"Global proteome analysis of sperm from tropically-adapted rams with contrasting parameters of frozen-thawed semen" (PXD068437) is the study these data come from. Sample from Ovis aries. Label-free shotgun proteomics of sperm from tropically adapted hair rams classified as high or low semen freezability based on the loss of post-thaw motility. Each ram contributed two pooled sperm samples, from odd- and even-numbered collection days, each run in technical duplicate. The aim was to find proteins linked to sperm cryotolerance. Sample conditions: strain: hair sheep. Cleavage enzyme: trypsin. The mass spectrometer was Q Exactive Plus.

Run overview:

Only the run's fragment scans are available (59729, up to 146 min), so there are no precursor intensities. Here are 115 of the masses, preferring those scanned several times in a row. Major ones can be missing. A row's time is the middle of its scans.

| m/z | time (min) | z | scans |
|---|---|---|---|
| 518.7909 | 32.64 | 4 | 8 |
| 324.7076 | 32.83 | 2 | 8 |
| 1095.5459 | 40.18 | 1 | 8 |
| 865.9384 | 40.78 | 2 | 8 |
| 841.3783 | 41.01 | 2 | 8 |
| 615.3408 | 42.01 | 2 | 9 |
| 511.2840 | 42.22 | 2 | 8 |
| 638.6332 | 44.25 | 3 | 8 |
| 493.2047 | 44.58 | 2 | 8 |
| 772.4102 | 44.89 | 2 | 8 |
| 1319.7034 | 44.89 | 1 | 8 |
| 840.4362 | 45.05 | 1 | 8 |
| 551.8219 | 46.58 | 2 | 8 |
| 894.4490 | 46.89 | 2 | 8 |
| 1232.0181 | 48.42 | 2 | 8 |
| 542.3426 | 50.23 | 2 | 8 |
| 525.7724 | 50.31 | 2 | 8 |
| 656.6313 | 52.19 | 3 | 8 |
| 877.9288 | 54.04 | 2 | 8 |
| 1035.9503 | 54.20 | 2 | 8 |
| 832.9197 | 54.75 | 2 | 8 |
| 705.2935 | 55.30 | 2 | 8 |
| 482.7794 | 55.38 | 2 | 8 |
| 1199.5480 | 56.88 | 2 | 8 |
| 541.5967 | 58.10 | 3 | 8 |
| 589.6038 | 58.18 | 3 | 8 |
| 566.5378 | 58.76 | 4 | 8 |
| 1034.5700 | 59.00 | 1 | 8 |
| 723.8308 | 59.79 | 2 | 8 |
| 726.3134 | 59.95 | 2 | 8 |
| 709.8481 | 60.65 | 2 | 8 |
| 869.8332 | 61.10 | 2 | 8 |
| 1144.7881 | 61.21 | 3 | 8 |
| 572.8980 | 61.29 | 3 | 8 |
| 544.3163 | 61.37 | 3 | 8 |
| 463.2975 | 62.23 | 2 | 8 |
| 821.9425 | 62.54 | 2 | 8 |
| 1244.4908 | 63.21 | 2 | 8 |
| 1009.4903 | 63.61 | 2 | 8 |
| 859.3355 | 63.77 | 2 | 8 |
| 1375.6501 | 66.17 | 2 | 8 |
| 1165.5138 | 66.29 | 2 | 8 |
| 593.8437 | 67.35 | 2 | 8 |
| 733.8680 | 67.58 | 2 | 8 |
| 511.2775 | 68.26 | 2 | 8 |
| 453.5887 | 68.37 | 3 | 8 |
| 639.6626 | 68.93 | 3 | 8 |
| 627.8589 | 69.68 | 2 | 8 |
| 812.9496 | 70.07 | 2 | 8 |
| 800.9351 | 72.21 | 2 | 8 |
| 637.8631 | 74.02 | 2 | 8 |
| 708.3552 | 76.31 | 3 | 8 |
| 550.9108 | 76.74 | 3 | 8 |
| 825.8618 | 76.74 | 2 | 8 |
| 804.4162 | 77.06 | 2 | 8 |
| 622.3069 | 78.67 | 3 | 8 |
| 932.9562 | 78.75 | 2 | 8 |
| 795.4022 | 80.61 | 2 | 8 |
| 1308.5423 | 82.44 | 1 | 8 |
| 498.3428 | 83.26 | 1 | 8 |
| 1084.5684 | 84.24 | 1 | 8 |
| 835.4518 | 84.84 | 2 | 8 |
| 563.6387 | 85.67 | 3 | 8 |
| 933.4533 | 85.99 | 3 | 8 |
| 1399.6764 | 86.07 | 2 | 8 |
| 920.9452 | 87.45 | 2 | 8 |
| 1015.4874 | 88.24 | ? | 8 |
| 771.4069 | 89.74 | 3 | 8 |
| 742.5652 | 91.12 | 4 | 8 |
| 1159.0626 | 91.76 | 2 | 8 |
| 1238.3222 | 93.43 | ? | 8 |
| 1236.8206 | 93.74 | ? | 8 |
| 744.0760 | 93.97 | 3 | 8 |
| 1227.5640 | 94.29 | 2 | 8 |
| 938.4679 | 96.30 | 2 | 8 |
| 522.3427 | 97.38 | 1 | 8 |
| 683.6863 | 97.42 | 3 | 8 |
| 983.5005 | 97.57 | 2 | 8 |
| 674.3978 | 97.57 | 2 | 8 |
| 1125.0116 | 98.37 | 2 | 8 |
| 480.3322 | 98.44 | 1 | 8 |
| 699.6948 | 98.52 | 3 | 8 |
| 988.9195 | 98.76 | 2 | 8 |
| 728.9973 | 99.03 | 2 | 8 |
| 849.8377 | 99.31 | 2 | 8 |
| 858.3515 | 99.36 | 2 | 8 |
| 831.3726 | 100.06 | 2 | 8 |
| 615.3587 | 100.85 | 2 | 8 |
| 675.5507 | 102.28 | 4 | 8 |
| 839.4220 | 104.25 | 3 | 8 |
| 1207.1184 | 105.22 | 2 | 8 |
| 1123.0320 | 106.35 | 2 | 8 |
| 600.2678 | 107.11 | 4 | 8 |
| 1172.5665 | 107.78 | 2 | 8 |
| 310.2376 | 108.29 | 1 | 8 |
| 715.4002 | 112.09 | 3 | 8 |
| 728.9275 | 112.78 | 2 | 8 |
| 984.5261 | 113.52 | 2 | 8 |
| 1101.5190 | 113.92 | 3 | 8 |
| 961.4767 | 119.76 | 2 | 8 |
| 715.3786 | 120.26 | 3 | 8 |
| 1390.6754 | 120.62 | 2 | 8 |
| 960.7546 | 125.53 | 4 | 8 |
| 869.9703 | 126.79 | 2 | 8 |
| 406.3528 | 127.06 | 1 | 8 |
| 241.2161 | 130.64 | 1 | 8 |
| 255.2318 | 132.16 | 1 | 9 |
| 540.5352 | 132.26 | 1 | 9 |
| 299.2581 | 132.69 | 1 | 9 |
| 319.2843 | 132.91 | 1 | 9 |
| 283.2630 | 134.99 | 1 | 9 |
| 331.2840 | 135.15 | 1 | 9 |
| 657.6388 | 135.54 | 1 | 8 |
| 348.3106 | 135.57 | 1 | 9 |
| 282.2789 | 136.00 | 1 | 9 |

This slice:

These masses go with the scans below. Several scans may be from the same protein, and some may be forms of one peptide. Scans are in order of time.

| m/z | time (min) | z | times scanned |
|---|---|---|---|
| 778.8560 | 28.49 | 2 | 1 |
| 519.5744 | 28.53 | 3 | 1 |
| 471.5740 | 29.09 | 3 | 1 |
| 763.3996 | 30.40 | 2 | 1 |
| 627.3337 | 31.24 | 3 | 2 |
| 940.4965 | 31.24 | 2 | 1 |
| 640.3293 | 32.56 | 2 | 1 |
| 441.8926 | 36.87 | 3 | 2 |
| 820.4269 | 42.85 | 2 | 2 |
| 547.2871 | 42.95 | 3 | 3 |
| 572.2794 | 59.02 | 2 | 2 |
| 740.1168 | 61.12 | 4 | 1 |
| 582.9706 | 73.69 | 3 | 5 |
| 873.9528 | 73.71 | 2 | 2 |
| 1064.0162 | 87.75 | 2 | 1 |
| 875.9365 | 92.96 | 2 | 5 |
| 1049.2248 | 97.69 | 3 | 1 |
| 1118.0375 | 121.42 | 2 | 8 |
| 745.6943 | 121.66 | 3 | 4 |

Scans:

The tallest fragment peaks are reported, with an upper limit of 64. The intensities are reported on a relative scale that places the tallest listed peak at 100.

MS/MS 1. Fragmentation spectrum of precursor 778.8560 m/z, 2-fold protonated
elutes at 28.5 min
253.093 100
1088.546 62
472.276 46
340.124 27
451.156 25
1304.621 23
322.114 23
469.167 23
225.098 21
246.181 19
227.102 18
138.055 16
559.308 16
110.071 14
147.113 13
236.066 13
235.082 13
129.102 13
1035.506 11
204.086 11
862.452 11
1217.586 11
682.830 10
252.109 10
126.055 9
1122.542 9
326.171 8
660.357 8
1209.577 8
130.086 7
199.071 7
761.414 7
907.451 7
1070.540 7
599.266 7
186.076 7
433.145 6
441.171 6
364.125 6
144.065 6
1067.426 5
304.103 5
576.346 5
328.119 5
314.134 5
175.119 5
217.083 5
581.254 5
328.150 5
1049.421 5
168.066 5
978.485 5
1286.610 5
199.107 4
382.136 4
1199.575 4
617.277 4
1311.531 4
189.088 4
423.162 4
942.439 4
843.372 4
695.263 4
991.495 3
Likeliest peptide: N[Deamidated]HSEPETTTSPEVK
Match confidence: 98%
Assigned peaks: 147.113 (y1), 246.181 (y2), 472.276 (y4), 559.308 (y5), 660.357 (y6), 862.452 (y8), 991.495 (y9), 1088.546 (y10), 1217.586 (y11), 1304.621 (y12), 253.093 (b2), 340.124 (b3), 469.167 (b4), 695.263 (b6), 1311.531 (b12), 129.102 (y1-H2O), 130.086 (y1-NH3), 1070.540 (y10-H2O), 1199.575 (y11-H2O), 1286.610 (y12-H2O), 235.082 (b2-H2O), 236.066 (b2-NH3), 322.114 (b3-H2O), 451.156 (b4-H2O), 1067.426 (b10-H2O), 225.098 (a2), 441.171 (a4), 189.088 (internal TS), 199.071 (internal SE-H2O), 199.107 (internal EP-CO), 217.083 (internal SE), 227.102 (internal EP), 314.134 (internal SEP), 326.171 (internal PEV), 328.150 (internal PET), 617.277 (internal PETTTS), 110.071 (imm(H))

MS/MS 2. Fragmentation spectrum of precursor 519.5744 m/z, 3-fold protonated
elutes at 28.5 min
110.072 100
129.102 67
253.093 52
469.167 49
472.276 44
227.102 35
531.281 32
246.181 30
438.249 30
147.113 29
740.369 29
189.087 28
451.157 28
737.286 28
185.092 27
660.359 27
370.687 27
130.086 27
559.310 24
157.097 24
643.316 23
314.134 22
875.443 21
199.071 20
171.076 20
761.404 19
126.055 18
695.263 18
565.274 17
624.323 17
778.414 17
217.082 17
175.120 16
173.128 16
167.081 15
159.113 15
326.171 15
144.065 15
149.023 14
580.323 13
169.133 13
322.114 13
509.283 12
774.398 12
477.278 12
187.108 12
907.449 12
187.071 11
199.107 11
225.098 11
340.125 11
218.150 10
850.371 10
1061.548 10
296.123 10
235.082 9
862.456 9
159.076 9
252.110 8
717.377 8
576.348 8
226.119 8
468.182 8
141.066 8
The same neutral mass as scan 1, at another charge and at about the same time. Shared peaks include scan 1's b4, b6, y1, y2, y4, y5, y6 and y8.
Likeliest peptide: N[Deamidated]HSEPETTTSPEVK
Match confidence: 98%
Assigned peaks: 147.113 (y1), 246.181 (y2), 472.276 (y4), 559.310 (y5), 660.359 (y6), 761.404 (y7), 862.456 (y8), 253.093 (b2), 340.125 (b3), 469.167 (b4), 695.263 (b6), 129.102 (y1-H2O), 130.086 (y1-NH3), 235.082 (b2-H2O), 322.114 (b3-H2O), 451.157 (b4-H2O), 225.098 (a2), 296.123 (internal SEP-H2O), 314.134 (internal SEP), 326.171 (internal PEV), 110.072 (imm(H))

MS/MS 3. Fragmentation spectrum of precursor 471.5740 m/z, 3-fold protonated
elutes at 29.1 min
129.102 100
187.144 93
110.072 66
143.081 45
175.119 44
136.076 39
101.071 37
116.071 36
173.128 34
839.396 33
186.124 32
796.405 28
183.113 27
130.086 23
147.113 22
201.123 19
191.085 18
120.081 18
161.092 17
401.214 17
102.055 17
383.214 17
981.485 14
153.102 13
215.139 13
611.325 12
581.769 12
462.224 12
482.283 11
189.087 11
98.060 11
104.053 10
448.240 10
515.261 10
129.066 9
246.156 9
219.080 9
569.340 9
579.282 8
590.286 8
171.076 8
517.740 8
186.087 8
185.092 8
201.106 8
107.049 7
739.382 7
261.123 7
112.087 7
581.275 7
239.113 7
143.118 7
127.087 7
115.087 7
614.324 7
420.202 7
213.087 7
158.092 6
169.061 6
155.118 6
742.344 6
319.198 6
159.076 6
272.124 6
Likeliest peptide: STTVGKPYMETAK
Match confidence: 99%
Assigned peaks: 147.113 (y1), 319.198 (y3), 448.240 (y4), 579.282 (y5), 742.344 (y6), 839.396 (y7), 420.202 (y7^2), 189.087 (b2), 129.102 (y1-H2O), 130.086 (y1-NH3), 201.123 (y2-NH3), 171.076 (b2-H2O), 272.124 (b3-H2O), 161.092 (a2), 102.055 (imm(E)), 104.053 (imm(M)), 136.076 (imm(Y))

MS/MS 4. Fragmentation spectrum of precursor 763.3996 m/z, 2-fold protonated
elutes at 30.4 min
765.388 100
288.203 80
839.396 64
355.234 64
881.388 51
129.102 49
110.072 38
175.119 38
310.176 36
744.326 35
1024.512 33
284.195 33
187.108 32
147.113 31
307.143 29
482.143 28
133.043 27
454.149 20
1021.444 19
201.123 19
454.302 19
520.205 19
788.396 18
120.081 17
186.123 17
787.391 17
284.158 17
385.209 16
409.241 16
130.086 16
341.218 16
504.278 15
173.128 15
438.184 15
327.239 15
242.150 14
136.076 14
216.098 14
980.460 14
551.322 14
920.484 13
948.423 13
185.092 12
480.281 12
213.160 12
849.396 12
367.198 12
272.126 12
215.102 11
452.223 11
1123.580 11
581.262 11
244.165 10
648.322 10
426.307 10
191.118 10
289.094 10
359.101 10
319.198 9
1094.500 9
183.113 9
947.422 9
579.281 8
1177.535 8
Compared with scan 3, this peptide measures about 113.08 Da heavier. The peaks in common include scan 3's y1, y3, y5 and y7.
Likeliest peptide: ISTTVGKPYMETAK
Match confidence: 99%
Assigned peaks: 147.113 (y1), 319.198 (y3), 579.281 (y5), 839.396 (y7), 1024.512 (y9), 1123.580 (y10), 201.123 (b2), 129.102 (y1-H2O), 130.086 (y1-NH3), 183.113 (b2-H2O), 284.158 (b3-H2O), 385.209 (b4-H2O), 173.128 (a2), 136.076 (imm(Y))

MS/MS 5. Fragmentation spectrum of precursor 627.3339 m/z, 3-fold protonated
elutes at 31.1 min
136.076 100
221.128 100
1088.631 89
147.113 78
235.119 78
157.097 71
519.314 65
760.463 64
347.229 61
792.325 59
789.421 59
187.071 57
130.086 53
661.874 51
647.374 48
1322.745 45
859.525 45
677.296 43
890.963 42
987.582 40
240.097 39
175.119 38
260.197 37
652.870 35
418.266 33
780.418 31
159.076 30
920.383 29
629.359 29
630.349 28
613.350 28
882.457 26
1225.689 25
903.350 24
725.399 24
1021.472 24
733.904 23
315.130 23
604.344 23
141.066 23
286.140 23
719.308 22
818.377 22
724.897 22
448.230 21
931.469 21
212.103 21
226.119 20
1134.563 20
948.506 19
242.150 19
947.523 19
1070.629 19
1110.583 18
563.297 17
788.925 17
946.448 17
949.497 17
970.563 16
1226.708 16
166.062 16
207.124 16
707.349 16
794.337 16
Likeliest peptide: VGEQGSPHTQVLQTASLK
Match confidence: 99%
Assigned peaks: 147.113 (y1), 260.197 (y2), 347.229 (y3), 418.266 (y4), 519.314 (y5), 647.374 (y6), 760.463 (y7), 859.525 (y8), 987.582 (y9), 1088.631 (y10), 1225.689 (y11), 613.350 (y11^2), 1322.745 (y12), 661.874 (y12^2), 733.904 (y14^2), 890.963 (y17^2), 157.097 (b2), 286.140 (b3), 1021.472 (b10), 130.086 (y1-NH3), 629.359 (y6-H2O), 630.349 (y6-NH3), 970.563 (y9-NH3), 1070.629 (y10-H2O), 604.344 (y11-H2O^2), 652.870 (y12-H2O^2), 724.897 (y14-H2O^2), 788.925 (y15-H2O^2), 789.421 (y15-NH3^2), 882.457 (y17-NH3^2), 141.066 (internal AS-H2O), 159.076 (internal AS), 187.071 (internal GE), 207.124 (internal PH-CO), 235.119 (internal PH), 242.150 (internal LQ), 315.130 (internal GEQ), 563.297 (internal PHTQV), 725.399 (y14-H2O^2 iso1)

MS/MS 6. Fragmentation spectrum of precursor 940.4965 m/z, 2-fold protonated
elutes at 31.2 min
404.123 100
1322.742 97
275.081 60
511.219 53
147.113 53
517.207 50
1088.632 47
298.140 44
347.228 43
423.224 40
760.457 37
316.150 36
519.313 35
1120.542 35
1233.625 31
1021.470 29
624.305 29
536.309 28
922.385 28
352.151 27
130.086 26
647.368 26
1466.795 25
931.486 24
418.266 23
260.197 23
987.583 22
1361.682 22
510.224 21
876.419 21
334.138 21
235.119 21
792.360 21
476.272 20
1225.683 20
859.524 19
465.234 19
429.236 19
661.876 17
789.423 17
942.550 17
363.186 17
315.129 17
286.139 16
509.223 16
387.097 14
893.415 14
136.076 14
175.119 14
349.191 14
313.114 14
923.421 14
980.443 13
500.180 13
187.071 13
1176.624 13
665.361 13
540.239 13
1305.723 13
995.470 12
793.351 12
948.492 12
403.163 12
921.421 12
The same neutral mass as scan 5, at another charge and at about the same time. Recurring here: scan 5's y6, y7, y8, y9, y10, y11, y12 and y12^2.
Likeliest peptide: VGEQGSPHTQVLQTASLK
Match confidence: 99%
Assigned peaks: 147.113 (y1), 260.197 (y2), 347.228 (y3), 418.266 (y4), 519.313 (y5), 647.368 (y6), 760.457 (y7), 859.524 (y8), 987.583 (y9), 1088.632 (y10), 1225.683 (y11), 1322.742 (y12), 661.876 (y12^2), 1466.795 (y14), 286.139 (b3), 792.360 (b8), 893.415 (b9), 1021.470 (b10), 1120.542 (b11), 1233.625 (b12), 1361.682 (b13), 130.086 (y1-NH3), 536.309 (y10-NH3^2), 1305.723 (y12-NH3), 789.423 (y15-NH3^2), 540.239 (b6-H2O), 931.486 (prec-H2O^2), 187.071 (internal GE), 235.119 (internal PH), 315.129 (internal GEQ)

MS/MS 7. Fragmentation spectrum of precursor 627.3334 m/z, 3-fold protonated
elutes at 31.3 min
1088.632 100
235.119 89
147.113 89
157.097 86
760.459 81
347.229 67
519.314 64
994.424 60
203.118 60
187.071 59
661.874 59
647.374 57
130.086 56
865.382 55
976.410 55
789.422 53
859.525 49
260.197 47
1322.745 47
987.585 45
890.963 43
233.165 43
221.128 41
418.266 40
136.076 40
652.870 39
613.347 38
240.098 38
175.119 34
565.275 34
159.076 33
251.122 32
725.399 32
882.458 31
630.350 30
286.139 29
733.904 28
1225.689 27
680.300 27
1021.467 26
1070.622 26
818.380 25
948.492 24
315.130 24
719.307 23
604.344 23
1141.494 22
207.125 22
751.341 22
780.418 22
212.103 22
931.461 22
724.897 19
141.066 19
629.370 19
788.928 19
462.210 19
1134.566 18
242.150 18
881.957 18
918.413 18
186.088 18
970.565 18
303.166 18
Same neutral mass as scan 6, at another charge and at about the same time. The peaks in common include scan 6's y6, y7, y8, y9, y10, y11, y12 and y12^2.
Likeliest peptide: VGEQGSPHTQVLQTASLK
Match confidence: 99%
Assigned peaks: 147.113 (y1), 260.197 (y2), 347.229 (y3), 418.266 (y4), 519.314 (y5), 647.374 (y6), 760.459 (y7), 859.525 (y8), 987.585 (y9), 1088.632 (y10), 1225.689 (y11), 613.347 (y11^2), 1322.745 (y12), 661.874 (y12^2), 733.904 (y14^2), 890.963 (y17^2), 157.097 (b2), 286.139 (b3), 1021.467 (b10), 130.086 (y1-NH3), 630.350 (y6-NH3), 970.565 (y9-NH3), 1070.622 (y10-H2O), 604.344 (y11-H2O^2), 652.870 (y12-H2O^2), 724.897 (y14-H2O^2), 788.928 (y15-H2O^2), 789.422 (y15-NH3^2), 881.957 (y17-H2O^2), 141.066 (internal AS-H2O), 159.076 (internal AS), 186.088 (internal QG), 187.071 (internal GE), 207.125 (internal PH-CO), 235.119 (internal PH), 242.150 (internal LQ), 315.130 (internal GEQ), 725.399 (y14-H2O^2 iso1), 882.458 (y17-H2O^2 iso1)

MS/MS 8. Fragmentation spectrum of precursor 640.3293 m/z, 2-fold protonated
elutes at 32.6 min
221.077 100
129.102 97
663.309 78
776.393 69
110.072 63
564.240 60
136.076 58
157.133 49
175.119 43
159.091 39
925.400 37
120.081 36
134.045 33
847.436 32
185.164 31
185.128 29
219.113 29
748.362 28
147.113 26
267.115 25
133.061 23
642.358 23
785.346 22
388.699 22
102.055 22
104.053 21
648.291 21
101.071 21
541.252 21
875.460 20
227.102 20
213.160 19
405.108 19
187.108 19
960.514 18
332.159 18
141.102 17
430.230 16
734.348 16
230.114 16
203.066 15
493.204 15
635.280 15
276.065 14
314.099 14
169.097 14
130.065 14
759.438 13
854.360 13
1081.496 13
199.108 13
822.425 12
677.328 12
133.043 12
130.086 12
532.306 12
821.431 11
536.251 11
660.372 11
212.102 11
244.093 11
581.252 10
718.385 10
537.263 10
Likeliest peptide: IAPEEHAVLVSD
Match confidence: 99%
Assigned peaks: 134.045 (y1), 221.077 (y2), 185.128 (b2), 677.328 (b6), 748.362 (b7), 847.436 (b8), 960.514 (b9), 203.066 (y2-H2O), 157.133 (a2), 493.204 (internal PEEH), 564.240 (internal PEEHA), 663.309 (internal PEEHAV), 102.055 (imm(E)), 110.072 (imm(H))

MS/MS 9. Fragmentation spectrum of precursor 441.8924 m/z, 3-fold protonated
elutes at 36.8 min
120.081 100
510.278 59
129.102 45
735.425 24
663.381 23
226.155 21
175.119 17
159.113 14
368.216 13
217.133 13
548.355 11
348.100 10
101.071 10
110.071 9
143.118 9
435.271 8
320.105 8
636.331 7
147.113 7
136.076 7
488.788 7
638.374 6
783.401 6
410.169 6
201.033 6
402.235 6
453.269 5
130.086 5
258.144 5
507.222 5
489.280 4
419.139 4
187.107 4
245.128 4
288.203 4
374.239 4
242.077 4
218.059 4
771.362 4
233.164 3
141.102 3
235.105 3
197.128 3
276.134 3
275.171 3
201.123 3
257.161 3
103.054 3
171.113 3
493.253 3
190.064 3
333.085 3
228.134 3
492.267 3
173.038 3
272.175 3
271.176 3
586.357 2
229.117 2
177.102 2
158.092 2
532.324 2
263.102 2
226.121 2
Likeliest peptide: C[Pyro-carbamidomethyl]GFAGLPKPTHR
Match confidence: 75%
Assigned peaks: 175.119 (y1), 510.278 (y4), 638.374 (y5), 735.425 (y6), 368.216 (y6^2), 453.269 (y8^2), 488.788 (y9^2), 201.033 (b2), 348.100 (b3), 419.139 (b4), 158.092 (y1-NH3), 492.267 (y4-H2O), 493.253 (y4-NH3), 173.038 (a2), 320.105 (a3), 143.118 (internal GL-CO), 171.113 (internal GL), 226.155 (internal PK), 276.134 (internal GFA), 110.071 (imm(H)), 120.081 (imm(F))

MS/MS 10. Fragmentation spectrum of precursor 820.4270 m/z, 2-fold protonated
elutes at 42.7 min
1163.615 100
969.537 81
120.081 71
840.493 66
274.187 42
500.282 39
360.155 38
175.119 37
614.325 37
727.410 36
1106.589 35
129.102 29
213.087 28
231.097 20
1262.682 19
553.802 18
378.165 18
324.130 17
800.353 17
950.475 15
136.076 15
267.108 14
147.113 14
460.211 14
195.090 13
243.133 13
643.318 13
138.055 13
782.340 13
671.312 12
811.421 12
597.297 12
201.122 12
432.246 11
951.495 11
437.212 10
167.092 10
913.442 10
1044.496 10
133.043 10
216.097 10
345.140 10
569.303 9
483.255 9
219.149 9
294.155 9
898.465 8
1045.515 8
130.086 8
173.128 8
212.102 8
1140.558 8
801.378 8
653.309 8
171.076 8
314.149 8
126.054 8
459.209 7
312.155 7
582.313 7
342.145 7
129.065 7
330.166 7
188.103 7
Likeliest peptide: ETFVGHELINPEVR
Match confidence: 99%
Assigned peaks: 175.119 (y1), 274.187 (y2), 500.282 (y4), 614.325 (y5), 727.410 (y6), 840.493 (y7), 969.537 (y8), 1106.589 (y9), 553.802 (y9^2), 1163.615 (y10), 582.313 (y10^2), 1262.682 (y11), 231.097 (b2), 378.165 (b3), 671.312 (b6), 800.353 (b7), 913.442 (b8), 1140.558 (b10), 483.255 (y4-NH3), 597.297 (y5-NH3), 213.087 (b2-H2O), 360.155 (b3-H2O), 653.309 (b6-H2O), 782.340 (b7-H2O), 643.318 (a6), 811.421 (prec-H2O^2), 212.102 (internal NP), 243.133 (internal EL), 267.108 (internal HE), 294.155 (internal VGH), 324.130 (internal GHE), 437.212 (internal GHEL), 120.081 (imm(F))

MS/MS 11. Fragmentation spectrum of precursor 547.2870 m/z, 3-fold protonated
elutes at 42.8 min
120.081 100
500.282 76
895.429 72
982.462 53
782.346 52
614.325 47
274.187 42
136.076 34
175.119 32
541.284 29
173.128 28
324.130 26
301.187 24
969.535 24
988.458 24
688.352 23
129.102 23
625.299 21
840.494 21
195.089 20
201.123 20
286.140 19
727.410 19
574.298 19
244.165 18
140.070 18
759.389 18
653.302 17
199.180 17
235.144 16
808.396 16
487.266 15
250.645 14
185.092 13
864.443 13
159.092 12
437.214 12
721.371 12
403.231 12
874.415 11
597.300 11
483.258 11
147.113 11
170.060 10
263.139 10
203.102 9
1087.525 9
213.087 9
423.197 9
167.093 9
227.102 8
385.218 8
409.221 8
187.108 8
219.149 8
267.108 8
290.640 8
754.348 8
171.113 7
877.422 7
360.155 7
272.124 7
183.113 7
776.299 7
The same neutral mass as scan 10, in a different charge state and at about the same time. Recurring here: scan 10's y1, y2, y4, y5, y6, y7 and y8.
Likeliest peptide: ETFVGHELINPEVR
Match confidence: 99%
Assigned peaks: 175.119 (y1), 274.187 (y2), 403.231 (y3), 500.282 (y4), 250.645 (y4^2), 614.325 (y5), 727.410 (y6), 840.494 (y7), 969.535 (y8), 385.218 (y3-H2O), 483.258 (y4-NH3), 597.300 (y5-NH3), 213.087 (b2-H2O), 360.155 (b3-H2O), 653.302 (b6-H2O), 782.346 (b7-H2O), 895.429 (b8-H2O), 203.102 (a2), 541.284 (prec-H2O^3), 167.093 (internal GH-CO), 195.089 (internal GH), 227.102 (internal PE), 267.108 (internal HE), 324.130 (internal GHE), 423.197 (internal VGHE), 437.214 (internal GHEL), 120.081 (imm(F))
Looks chimeric with: ISSSFSWGPK, 2+, precursor 548.28. Ions: 147.113 (y1), 201.123 (b2), 244.165 (y2), 301.187 (y3), 487.266 (y4), 574.298 (y5), 721.371 (y6), 808.396 (y7), 982.462 (y9)

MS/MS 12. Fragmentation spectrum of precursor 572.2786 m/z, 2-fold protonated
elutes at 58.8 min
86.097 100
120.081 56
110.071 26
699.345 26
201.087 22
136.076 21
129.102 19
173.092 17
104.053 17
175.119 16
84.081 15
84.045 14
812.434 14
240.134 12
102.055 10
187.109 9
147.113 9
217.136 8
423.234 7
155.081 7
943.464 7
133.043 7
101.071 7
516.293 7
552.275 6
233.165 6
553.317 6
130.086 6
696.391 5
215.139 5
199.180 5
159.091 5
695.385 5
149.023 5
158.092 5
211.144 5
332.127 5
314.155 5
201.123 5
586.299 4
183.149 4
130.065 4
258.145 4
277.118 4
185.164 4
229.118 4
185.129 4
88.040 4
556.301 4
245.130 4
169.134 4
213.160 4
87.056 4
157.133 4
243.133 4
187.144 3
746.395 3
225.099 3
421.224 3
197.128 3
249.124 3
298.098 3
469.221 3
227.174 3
Likeliest peptide: AEMLFETFR
Match confidence: 99%
Assigned peaks: 175.119 (y1), 423.234 (y3), 552.275 (y4), 699.345 (y5), 812.434 (y6), 943.464 (y7), 201.087 (b2), 332.127 (b3), 158.092 (y1-NH3), 173.092 (a2), 217.136 (internal ML-CO), 245.130 (internal ML), 249.124 (internal TF), 277.118 (internal FE), 84.045 (imm(E-H2O)), 86.097 (imm(L/I)), 102.055 (imm(E)), 104.053 (imm(M)), 120.081 (imm(F))

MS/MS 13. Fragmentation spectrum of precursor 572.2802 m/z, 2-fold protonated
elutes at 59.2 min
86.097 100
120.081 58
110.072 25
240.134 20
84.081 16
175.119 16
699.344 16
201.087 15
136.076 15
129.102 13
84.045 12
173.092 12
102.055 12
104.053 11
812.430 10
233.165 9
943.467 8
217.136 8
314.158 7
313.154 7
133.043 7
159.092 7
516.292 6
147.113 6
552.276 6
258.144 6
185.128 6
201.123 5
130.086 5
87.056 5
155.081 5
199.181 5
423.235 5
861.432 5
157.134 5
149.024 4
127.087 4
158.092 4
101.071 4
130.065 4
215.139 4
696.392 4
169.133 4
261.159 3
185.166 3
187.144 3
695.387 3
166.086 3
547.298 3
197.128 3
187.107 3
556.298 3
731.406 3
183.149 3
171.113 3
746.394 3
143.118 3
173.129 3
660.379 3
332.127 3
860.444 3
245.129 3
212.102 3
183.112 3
The same precursor as scan 12 and at about the same time. Shared peaks include scan 12's b2, b3, y1, y3, y4, y5, y6 and y7.
Likeliest peptide: AEMLFETFR
Match confidence: 99%
Assigned peaks: 175.119 (y1), 423.235 (y3), 552.276 (y4), 699.344 (y5), 812.430 (y6), 943.467 (y7), 201.087 (b2), 332.127 (b3), 158.092 (y1-NH3), 173.092 (a2), 217.136 (internal ML-CO), 233.165 (internal LF-CO), 245.129 (internal ML), 261.159 (internal LF), 84.045 (imm(E-H2O)), 86.097 (imm(L/I)), 102.055 (imm(E)), 104.053 (imm(M)), 120.081 (imm(F))

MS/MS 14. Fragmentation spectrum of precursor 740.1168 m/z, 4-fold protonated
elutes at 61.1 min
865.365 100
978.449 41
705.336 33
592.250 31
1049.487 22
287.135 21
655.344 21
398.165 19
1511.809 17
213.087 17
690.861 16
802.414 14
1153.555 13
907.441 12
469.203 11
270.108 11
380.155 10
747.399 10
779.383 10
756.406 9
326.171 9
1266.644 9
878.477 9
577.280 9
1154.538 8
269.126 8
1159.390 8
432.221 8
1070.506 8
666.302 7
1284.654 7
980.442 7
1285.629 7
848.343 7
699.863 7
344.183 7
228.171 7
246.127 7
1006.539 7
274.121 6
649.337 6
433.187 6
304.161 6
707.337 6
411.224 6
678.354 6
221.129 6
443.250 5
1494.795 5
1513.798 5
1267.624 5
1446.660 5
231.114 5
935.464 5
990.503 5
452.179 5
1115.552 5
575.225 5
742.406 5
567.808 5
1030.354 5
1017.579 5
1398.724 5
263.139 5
Likeliest peptide: KVPATQHMIQYTLPDGQAIC[Carbamidomethyl]LC[Carbamidomethyl]QER
Match confidence: 99%
Assigned peaks: 304.161 (y2), 432.221 (y3), 592.250 (y4), 705.336 (y5), 865.365 (y6), 433.187 (y6^2), 978.449 (y7), 1049.487 (y8), 228.171 (b2), 567.808 (b10^2), 649.337 (b11^2), 1398.724 (b12), 699.863 (b12^2), 1511.809 (b13), 756.406 (b13^2), 990.503 (b18^2), 287.135 (y2-NH3), 575.225 (y4-NH3), 848.343 (y6-NH3), 666.302 (y11-H2O^2), 690.861 (b12-H2O^2), 747.399 (b13-H2O^2), 213.087 (internal PD), 246.127 (internal IC[Carbamidomethyl]-CO), 270.108 (internal PDG), 274.121 (internal IC[Carbamidomethyl]), 326.171 (internal LPD), 398.165 (internal PDGQ), 469.203 (internal PDGQA)

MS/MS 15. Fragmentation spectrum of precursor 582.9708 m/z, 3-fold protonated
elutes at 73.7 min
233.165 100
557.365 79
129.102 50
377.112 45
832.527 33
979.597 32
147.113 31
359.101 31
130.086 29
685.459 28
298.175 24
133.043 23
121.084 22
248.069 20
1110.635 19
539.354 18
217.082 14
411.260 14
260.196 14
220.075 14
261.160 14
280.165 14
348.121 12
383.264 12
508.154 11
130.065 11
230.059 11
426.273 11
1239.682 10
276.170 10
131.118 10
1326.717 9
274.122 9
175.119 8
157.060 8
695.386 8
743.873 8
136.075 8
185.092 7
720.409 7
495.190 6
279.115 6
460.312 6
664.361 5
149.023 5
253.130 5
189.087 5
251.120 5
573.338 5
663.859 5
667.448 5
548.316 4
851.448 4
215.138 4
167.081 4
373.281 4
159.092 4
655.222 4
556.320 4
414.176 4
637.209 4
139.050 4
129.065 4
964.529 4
Likeliest peptide: FLC[Carbamidomethyl]SEMFFKPSLIK
Match confidence: 99%
Assigned peaks: 147.113 (y1), 260.196 (y2), 373.281 (y3), 460.312 (y4), 557.365 (y5), 685.459 (y6), 832.527 (y7), 979.597 (y8), 1110.635 (y9), 1239.682 (y10), 1326.717 (y11), 663.859 (y11^2), 743.873 (y12^2), 261.160 (b2), 129.102 (y1-H2O), 130.086 (y1-NH3), 539.354 (y5-H2O), 667.448 (y6-H2O), 233.165 (a2), 167.081 (internal PS-H2O), 185.092 (internal PS), 189.087 (internal SE-CO), 217.082 (internal SE), 220.075 (internal C[Carbamidomethyl]S-CO), 230.059 (internal C[Carbamidomethyl]S-H2O), 248.069 (internal C[Carbamidomethyl]S), 251.120 (internal MF-CO), 274.122 (internal LC[Carbamidomethyl]), 276.170 (internal FK), 279.115 (internal MF), 280.165 (internal PSL-H2O), 298.175 (internal PSL), 348.121 (internal SEM), 359.101 (internal C[Carbamidomethyl]SE-H2O), 377.112 (internal C[Carbamidomethyl]SE), 411.260 (internal PSLI), 426.273 (internal KPSL), 495.190 (internal SEMF), 508.154 (internal C[Carbamidomethyl]SEM), 133.043 (imm(C(cam))), 664.361 (y11^2 iso1)

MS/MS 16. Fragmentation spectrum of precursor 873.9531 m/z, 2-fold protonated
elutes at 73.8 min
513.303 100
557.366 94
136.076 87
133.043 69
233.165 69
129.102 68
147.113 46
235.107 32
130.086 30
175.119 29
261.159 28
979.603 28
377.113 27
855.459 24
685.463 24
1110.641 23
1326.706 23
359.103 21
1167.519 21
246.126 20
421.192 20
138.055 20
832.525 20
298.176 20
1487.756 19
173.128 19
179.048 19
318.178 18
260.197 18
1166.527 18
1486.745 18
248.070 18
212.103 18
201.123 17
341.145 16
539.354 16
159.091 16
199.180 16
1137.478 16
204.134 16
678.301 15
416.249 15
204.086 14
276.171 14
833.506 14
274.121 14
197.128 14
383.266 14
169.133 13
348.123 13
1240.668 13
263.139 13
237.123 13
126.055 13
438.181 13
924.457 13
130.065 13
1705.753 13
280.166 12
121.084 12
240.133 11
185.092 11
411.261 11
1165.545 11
The same neutral mass as scan 15, in a different charge state and at about the same time. The peaks in common include scan 15's y1, y2, y5, y6, y7, y8, y9 and y11.
Likeliest peptide: FLC[Carbamidomethyl]SEMFFKPSLIK
Match confidence: 99%
Assigned peaks: 147.113 (y1), 260.197 (y2), 557.366 (y5), 685.463 (y6), 832.525 (y7), 979.603 (y8), 1110.641 (y9), 1326.706 (y11), 1486.745 (y12), 261.159 (b2), 421.192 (b3), 129.102 (y1-H2O), 130.086 (y1-NH3), 539.354 (y5-H2O), 233.165 (a2), 280.166 (internal PSL-H2O), 298.176 (internal PSL), 348.123 (internal SEM), 359.103 (internal C[Carbamidomethyl]SE-H2O), 377.113 (internal C[Carbamidomethyl]SE), 411.261 (internal PSLI), 133.043 (imm(C(cam))), 1487.756 (y12 iso1)

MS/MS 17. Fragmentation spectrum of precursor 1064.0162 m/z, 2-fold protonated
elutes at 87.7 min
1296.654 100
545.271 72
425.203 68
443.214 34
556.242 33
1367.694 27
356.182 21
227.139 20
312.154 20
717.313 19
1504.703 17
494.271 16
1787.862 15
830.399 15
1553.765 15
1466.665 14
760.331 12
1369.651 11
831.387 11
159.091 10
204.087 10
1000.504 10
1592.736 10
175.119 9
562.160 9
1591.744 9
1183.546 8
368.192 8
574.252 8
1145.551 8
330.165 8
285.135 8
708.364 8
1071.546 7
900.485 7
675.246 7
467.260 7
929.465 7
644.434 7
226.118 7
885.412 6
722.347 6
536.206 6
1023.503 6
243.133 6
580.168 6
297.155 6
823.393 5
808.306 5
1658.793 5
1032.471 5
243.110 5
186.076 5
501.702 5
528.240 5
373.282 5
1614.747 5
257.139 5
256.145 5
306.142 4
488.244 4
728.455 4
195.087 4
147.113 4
Likeliest peptide: [Acetyl]-ALESMWAPQAAVIGDGPSER
Match confidence: 99%
Assigned peaks: 175.119 (y1), 488.244 (y4), 545.271 (y5), 717.313 (y7), 830.399 (y8), 929.465 (y9), 1000.504 (y10), 1071.546 (y11), 1296.654 (y13), 1367.694 (y14), 1553.765 (y15), 227.139 (b2), 356.182 (b3), 443.214 (b4), 574.252 (b5), 760.331 (b6), 528.240 (y5-NH3), 425.203 (b4-H2O), 556.242 (b5-H2O), 226.118 (internal PQ), 243.133 (internal LE), 297.155 (internal APQ), 312.154 (internal LES-H2O), 330.165 (internal LES), 368.192 (internal APQA), 467.260 (internal PQAAV), 159.091 (imm(W))

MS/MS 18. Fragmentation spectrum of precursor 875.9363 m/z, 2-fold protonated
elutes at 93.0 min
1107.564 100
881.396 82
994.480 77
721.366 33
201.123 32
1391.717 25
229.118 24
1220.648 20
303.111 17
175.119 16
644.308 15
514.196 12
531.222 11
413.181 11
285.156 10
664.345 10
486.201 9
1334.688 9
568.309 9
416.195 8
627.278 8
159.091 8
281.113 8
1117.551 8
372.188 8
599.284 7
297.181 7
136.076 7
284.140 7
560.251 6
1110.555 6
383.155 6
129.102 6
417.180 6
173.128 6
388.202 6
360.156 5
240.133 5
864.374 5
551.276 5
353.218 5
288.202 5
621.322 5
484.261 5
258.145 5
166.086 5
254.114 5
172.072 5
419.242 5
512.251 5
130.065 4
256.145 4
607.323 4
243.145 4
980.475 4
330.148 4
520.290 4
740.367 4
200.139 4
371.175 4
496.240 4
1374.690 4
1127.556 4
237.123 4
Likeliest peptide: DLMGNILLC[Carbamidomethyl]GGSTMLR
Match confidence: 99%
Assigned peaks: 175.119 (y1), 288.202 (y2), 419.242 (y3), 520.290 (y4), 607.323 (y5), 664.345 (y6), 721.366 (y7), 881.396 (y8), 994.480 (y9), 1107.564 (y10), 1220.648 (y11), 1334.688 (y12), 1391.717 (y13), 229.118 (b2), 360.156 (b3), 417.180 (b4), 531.222 (b5), 644.308 (b6), 864.374 (y8-NH3), 1374.690 (y13-NH3), 514.196 (b5-NH3), 627.278 (b6-NH3), 740.367 (b7-NH3), 201.123 (a2), 172.072 (internal GN), 285.156 (internal GNI), 303.111 (internal MGN), 416.195 (internal LMGN)

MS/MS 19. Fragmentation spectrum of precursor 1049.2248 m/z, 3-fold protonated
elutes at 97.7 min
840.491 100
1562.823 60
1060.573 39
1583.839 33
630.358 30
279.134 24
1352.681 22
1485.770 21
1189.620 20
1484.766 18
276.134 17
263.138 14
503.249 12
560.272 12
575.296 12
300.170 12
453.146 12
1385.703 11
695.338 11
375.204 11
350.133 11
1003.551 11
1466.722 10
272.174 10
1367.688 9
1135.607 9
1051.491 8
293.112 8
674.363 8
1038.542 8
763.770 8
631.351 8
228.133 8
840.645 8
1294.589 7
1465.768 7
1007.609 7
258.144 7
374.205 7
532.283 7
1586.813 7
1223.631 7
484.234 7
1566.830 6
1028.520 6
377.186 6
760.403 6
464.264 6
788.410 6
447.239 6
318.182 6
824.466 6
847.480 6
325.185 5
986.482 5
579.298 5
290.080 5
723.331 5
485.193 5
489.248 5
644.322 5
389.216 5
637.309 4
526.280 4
Likeliest peptide: TSGLVVEVGHGVSYVVPIYEGYPLPSITGR
Match confidence: 90%
Assigned peaks: 630.358 (y6), 840.491 (y8), 1003.551 (y9), 1060.573 (y10), 1189.620 (y11), 1352.681 (y12), 1465.768 (y13), 1562.823 (y14), 1135.607 (b12), 1385.703 (b14), 1484.766 (b15), 1583.839 (b16), 1367.688 (b14-H2O), 258.144 (internal SGL), 263.138 (internal YV), 293.112 (internal YE), 350.133 (internal YEG), 374.205 (internal PIY), 503.249 (internal PIYE), 560.272 (internal PIYEG), 723.331 (internal PIYEGY), 1485.770 (b15 iso1)

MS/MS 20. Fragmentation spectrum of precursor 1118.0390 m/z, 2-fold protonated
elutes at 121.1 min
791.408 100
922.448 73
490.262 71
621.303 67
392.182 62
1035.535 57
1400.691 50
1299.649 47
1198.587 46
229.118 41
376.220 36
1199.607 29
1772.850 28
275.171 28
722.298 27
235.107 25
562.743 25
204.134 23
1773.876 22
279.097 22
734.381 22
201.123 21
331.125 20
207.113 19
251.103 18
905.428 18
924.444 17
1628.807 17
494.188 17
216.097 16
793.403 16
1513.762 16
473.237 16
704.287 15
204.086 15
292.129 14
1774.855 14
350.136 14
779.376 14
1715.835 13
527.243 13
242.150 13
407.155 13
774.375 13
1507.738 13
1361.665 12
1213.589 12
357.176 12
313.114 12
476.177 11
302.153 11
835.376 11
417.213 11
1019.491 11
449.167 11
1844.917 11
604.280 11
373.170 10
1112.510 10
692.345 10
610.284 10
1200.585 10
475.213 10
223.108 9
Likeliest peptide: LDYAGSDLTTYLMGLMNTAGK
Match confidence: 99%
Assigned peaks: 204.134 (y2), 275.171 (y3), 376.220 (y4), 490.262 (y5), 621.303 (y6), 734.381 (y7), 791.408 (y8), 922.448 (y9), 1035.535 (y10), 1198.587 (y11), 1299.649 (y12), 1400.691 (y13), 1628.807 (y15), 1715.835 (y16), 1772.850 (y17), 229.118 (b2), 392.182 (b3), 722.298 (b7), 835.376 (b8), 473.237 (y5-NH3), 604.280 (y6-NH3), 774.375 (y8-NH3), 905.428 (y9-NH3), 704.287 (b7-H2O), 201.123 (a2), 207.113 (internal YA-CO), 216.097 (internal NT), 235.107 (internal YA), 251.103 (internal DY-CO), 279.097 (internal DY), 292.129 (internal YAG), 302.153 (internal LMG), 331.125 (internal AGSD), 350.136 (internal DYA), 373.170 (internal GSDL), 407.155 (internal DYAG)

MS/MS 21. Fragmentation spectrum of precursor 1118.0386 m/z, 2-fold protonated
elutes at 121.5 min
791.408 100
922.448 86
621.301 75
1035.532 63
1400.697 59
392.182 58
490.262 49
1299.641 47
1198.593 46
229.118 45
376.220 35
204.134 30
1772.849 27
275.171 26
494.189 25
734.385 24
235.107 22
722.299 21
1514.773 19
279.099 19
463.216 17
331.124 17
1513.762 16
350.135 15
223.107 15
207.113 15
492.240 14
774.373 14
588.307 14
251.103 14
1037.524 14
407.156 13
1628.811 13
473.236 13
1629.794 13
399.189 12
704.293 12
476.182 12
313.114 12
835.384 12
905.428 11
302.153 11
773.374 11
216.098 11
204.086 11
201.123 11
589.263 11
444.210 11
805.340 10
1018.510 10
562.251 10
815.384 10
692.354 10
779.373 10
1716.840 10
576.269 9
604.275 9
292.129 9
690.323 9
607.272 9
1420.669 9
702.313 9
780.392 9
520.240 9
The same precursor as scan 20 and at about the same time. Recurring here: that scan's y8, y9, y10, y11, y12, y13, y15 and y17.
Likeliest peptide: LDYAGSDLTTYLMGLMNTAGK
Match confidence: 99%
Assigned peaks: 204.134 (y2), 275.171 (y3), 376.220 (y4), 490.262 (y5), 621.301 (y6), 734.385 (y7), 791.408 (y8), 922.448 (y9), 1035.532 (y10), 1198.593 (y11), 1299.641 (y12), 1400.697 (y13), 1513.762 (y14), 1628.811 (y15), 1772.849 (y17), 229.118 (b2), 392.182 (b3), 463.216 (b4), 520.240 (b5), 607.272 (b6), 722.299 (b7), 835.384 (b8), 473.236 (y5-NH3), 604.275 (y6-NH3), 905.428 (y9-NH3), 1018.510 (y10-NH3), 589.263 (b6-H2O), 704.293 (b7-H2O), 201.123 (a2), 207.113 (internal YA-CO), 216.098 (internal NT), 235.107 (internal YA), 251.103 (internal DY-CO), 279.099 (internal DY), 292.129 (internal YAG), 302.153 (internal LMG), 331.124 (internal AGSD), 350.135 (internal DYA), 407.156 (internal DYAG), 1514.773 (y14 iso1)

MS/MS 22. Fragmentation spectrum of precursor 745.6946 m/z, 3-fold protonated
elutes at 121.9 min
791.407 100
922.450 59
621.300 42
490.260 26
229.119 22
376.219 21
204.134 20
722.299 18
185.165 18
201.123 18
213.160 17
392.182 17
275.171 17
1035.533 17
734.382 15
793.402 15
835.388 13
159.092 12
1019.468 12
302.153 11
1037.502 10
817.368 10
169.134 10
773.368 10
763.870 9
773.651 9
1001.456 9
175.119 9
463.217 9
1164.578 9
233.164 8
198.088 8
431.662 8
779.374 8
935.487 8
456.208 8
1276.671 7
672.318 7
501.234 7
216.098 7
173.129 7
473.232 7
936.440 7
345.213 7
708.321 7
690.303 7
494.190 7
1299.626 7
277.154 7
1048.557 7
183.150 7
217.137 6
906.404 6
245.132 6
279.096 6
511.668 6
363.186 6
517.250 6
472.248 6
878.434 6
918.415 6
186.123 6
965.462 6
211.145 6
The same neutral mass as scan 21, in a different charge state and at about the same time. Recurring here: that scan's y3, y4, y5, y6, y7, y8, y9 and y10.
Likeliest peptide: LDYAGSDLTTYLMGLMNTAGK
Match confidence: 99%
Assigned peaks: 204.134 (y2), 275.171 (y3), 376.219 (y4), 490.260 (y5), 621.300 (y6), 734.382 (y7), 791.407 (y8), 922.450 (y9), 1035.533 (y10), 229.119 (b2), 392.182 (b3), 463.217 (b4), 722.299 (b7), 835.388 (b8), 936.440 (b9), 186.123 (y2-H2O), 472.248 (y5-H2O), 473.232 (y5-NH3), 302.153 (y6-H2O^2), 817.368 (b8-H2O), 918.415 (b9-H2O), 1019.468 (b10-H2O), 201.123 (a2), 198.088 (internal NT-H2O), 216.098 (internal NT), 217.137 (internal LM-CO), 245.132 (internal LM), 277.154 (internal YL), 279.096 (internal DY)

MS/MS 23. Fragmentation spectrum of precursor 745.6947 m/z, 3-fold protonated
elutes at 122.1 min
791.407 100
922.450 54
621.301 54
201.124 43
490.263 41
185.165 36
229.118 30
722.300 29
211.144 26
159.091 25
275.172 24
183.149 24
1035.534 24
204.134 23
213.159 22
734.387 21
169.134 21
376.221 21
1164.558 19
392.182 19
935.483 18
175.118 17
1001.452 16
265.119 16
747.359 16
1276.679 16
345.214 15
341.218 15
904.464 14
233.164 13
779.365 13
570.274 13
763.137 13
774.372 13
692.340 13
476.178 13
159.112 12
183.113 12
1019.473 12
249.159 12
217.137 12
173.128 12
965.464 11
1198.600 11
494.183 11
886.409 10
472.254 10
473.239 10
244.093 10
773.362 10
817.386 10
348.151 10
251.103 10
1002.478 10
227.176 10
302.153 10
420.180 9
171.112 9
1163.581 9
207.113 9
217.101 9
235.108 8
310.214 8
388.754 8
Same precursor as scan 22 and at about the same time. The peaks in common include that scan's y3, y4, y5, y6, y7, y8, y9 and y10.
Likeliest peptide: LDYAGSDLTTYLMGLMNTAGK
Match confidence: 99%
Assigned peaks: 204.134 (y2), 275.172 (y3), 376.221 (y4), 490.263 (y5), 621.301 (y6), 734.387 (y7), 791.407 (y8), 922.450 (y9), 1035.534 (y10), 1198.600 (y11), 229.118 (b2), 392.182 (b3), 722.300 (b7), 472.254 (y5-H2O), 473.239 (y5-NH3), 302.153 (y6-H2O^2), 692.340 (y13-NH3^2), 1019.473 (b10-H2O), 201.124 (a2), 171.112 (internal GL), 207.113 (internal YA-CO), 235.108 (internal YA), 265.119 (internal TY)

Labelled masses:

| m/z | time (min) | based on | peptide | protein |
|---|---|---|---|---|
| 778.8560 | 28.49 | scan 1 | N[Deamidated]HSEPETTTSPEVK | Actin-like protein 7A (A0A6P3YHC8) |
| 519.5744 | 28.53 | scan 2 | N[Deamidated]HSEPETTTSPEVK | Actin-like protein 7A (A0A6P3YHC8) |
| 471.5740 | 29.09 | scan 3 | STTVGKPYMETAK | Actin-like protein 7A (A0A6P3YHC8) |
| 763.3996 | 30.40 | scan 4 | ISTTVGKPYMETAK | Actin-like protein 7A (A0A6P3YHC8) |
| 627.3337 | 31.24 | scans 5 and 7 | VGEQGSPHTQVLQTASLK | Actin-like protein 7A (A0A6P3YHC8) |
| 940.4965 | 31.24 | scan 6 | VGEQGSPHTQVLQTASLK | Actin-like protein 7A (A0A6P3YHC8) |
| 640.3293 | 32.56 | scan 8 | IAPEEHAVLVSD | Actin-like protein 7A (A0A6P3YHC8) |
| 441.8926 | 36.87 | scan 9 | C[Pyro-carbamidomethyl]GFAGLPKPTHR (uncertain) | Actin-like protein 7A (A0A6P3YHC8), if the peptide is right |
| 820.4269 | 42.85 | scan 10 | ETFVGHELINPEVR | Actin-like protein 7A (A0A6P3YHC8) |
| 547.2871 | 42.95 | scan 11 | ETFVGHELINPEVR | Actin-like protein 7A (A0A6P3YHC8) |
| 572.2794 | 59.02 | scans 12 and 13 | AEMLFETFR | Actin-like protein 7A (A0A6P3YHC8) |
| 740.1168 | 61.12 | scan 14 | KVPATQHMIQYTLPDGQAIC[Carbamidomethyl]LC[Carbamidomethyl]QER | Actin-like protein 7A (A0A6P3YHC8) |
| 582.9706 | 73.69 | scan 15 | FLC[Carbamidomethyl]SEMFFKPSLIK | Actin-like protein 7A (A0A6P3YHC8) |
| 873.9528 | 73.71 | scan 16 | FLC[Carbamidomethyl]SEMFFKPSLIK | Actin-like protein 7A (A0A6P3YHC8) |
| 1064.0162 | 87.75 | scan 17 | [Acetyl]-ALESMWAPQAAVIGDGPSER | Actin-like protein 7A (A0A6P3YHC8) |
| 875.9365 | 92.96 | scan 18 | DLMGNILLC[Carbamidomethyl]GGSTMLR | Actin-like protein 7A (A0A6P3YHC8) |
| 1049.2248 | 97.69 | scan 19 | TSGLVVEVGHGVSYVVPIYEGYPLPSITGR | Actin-like protein 7A (A0A6P3YHC8) |
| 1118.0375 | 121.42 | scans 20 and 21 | LDYAGSDLTTYLMGLMNTAGK | Actin-like protein 7A (A0A6P3YHC8) |
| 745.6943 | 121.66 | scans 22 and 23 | LDYAGSDLTTYLMGLMNTAGK | Actin-like protein 7A (A0A6P3YHC8) |

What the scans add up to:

- Scans 1, 2, 3, 4, 5, 6, 7, 8, 10, 11, 12, 13, 14, 15, 16, 17, 18, 19, 20, 21, 22 and 23: 13 peptides of Actin-like protein 7A (JEQ12_008756, A0A6P3YHC8). These scans cover residues 2-39, 52-65, 98-111, 118-131, 163-174, 187-195, 215-265, 294-332 and 356-371 of its 438 residues. Scan 9 may belong here too.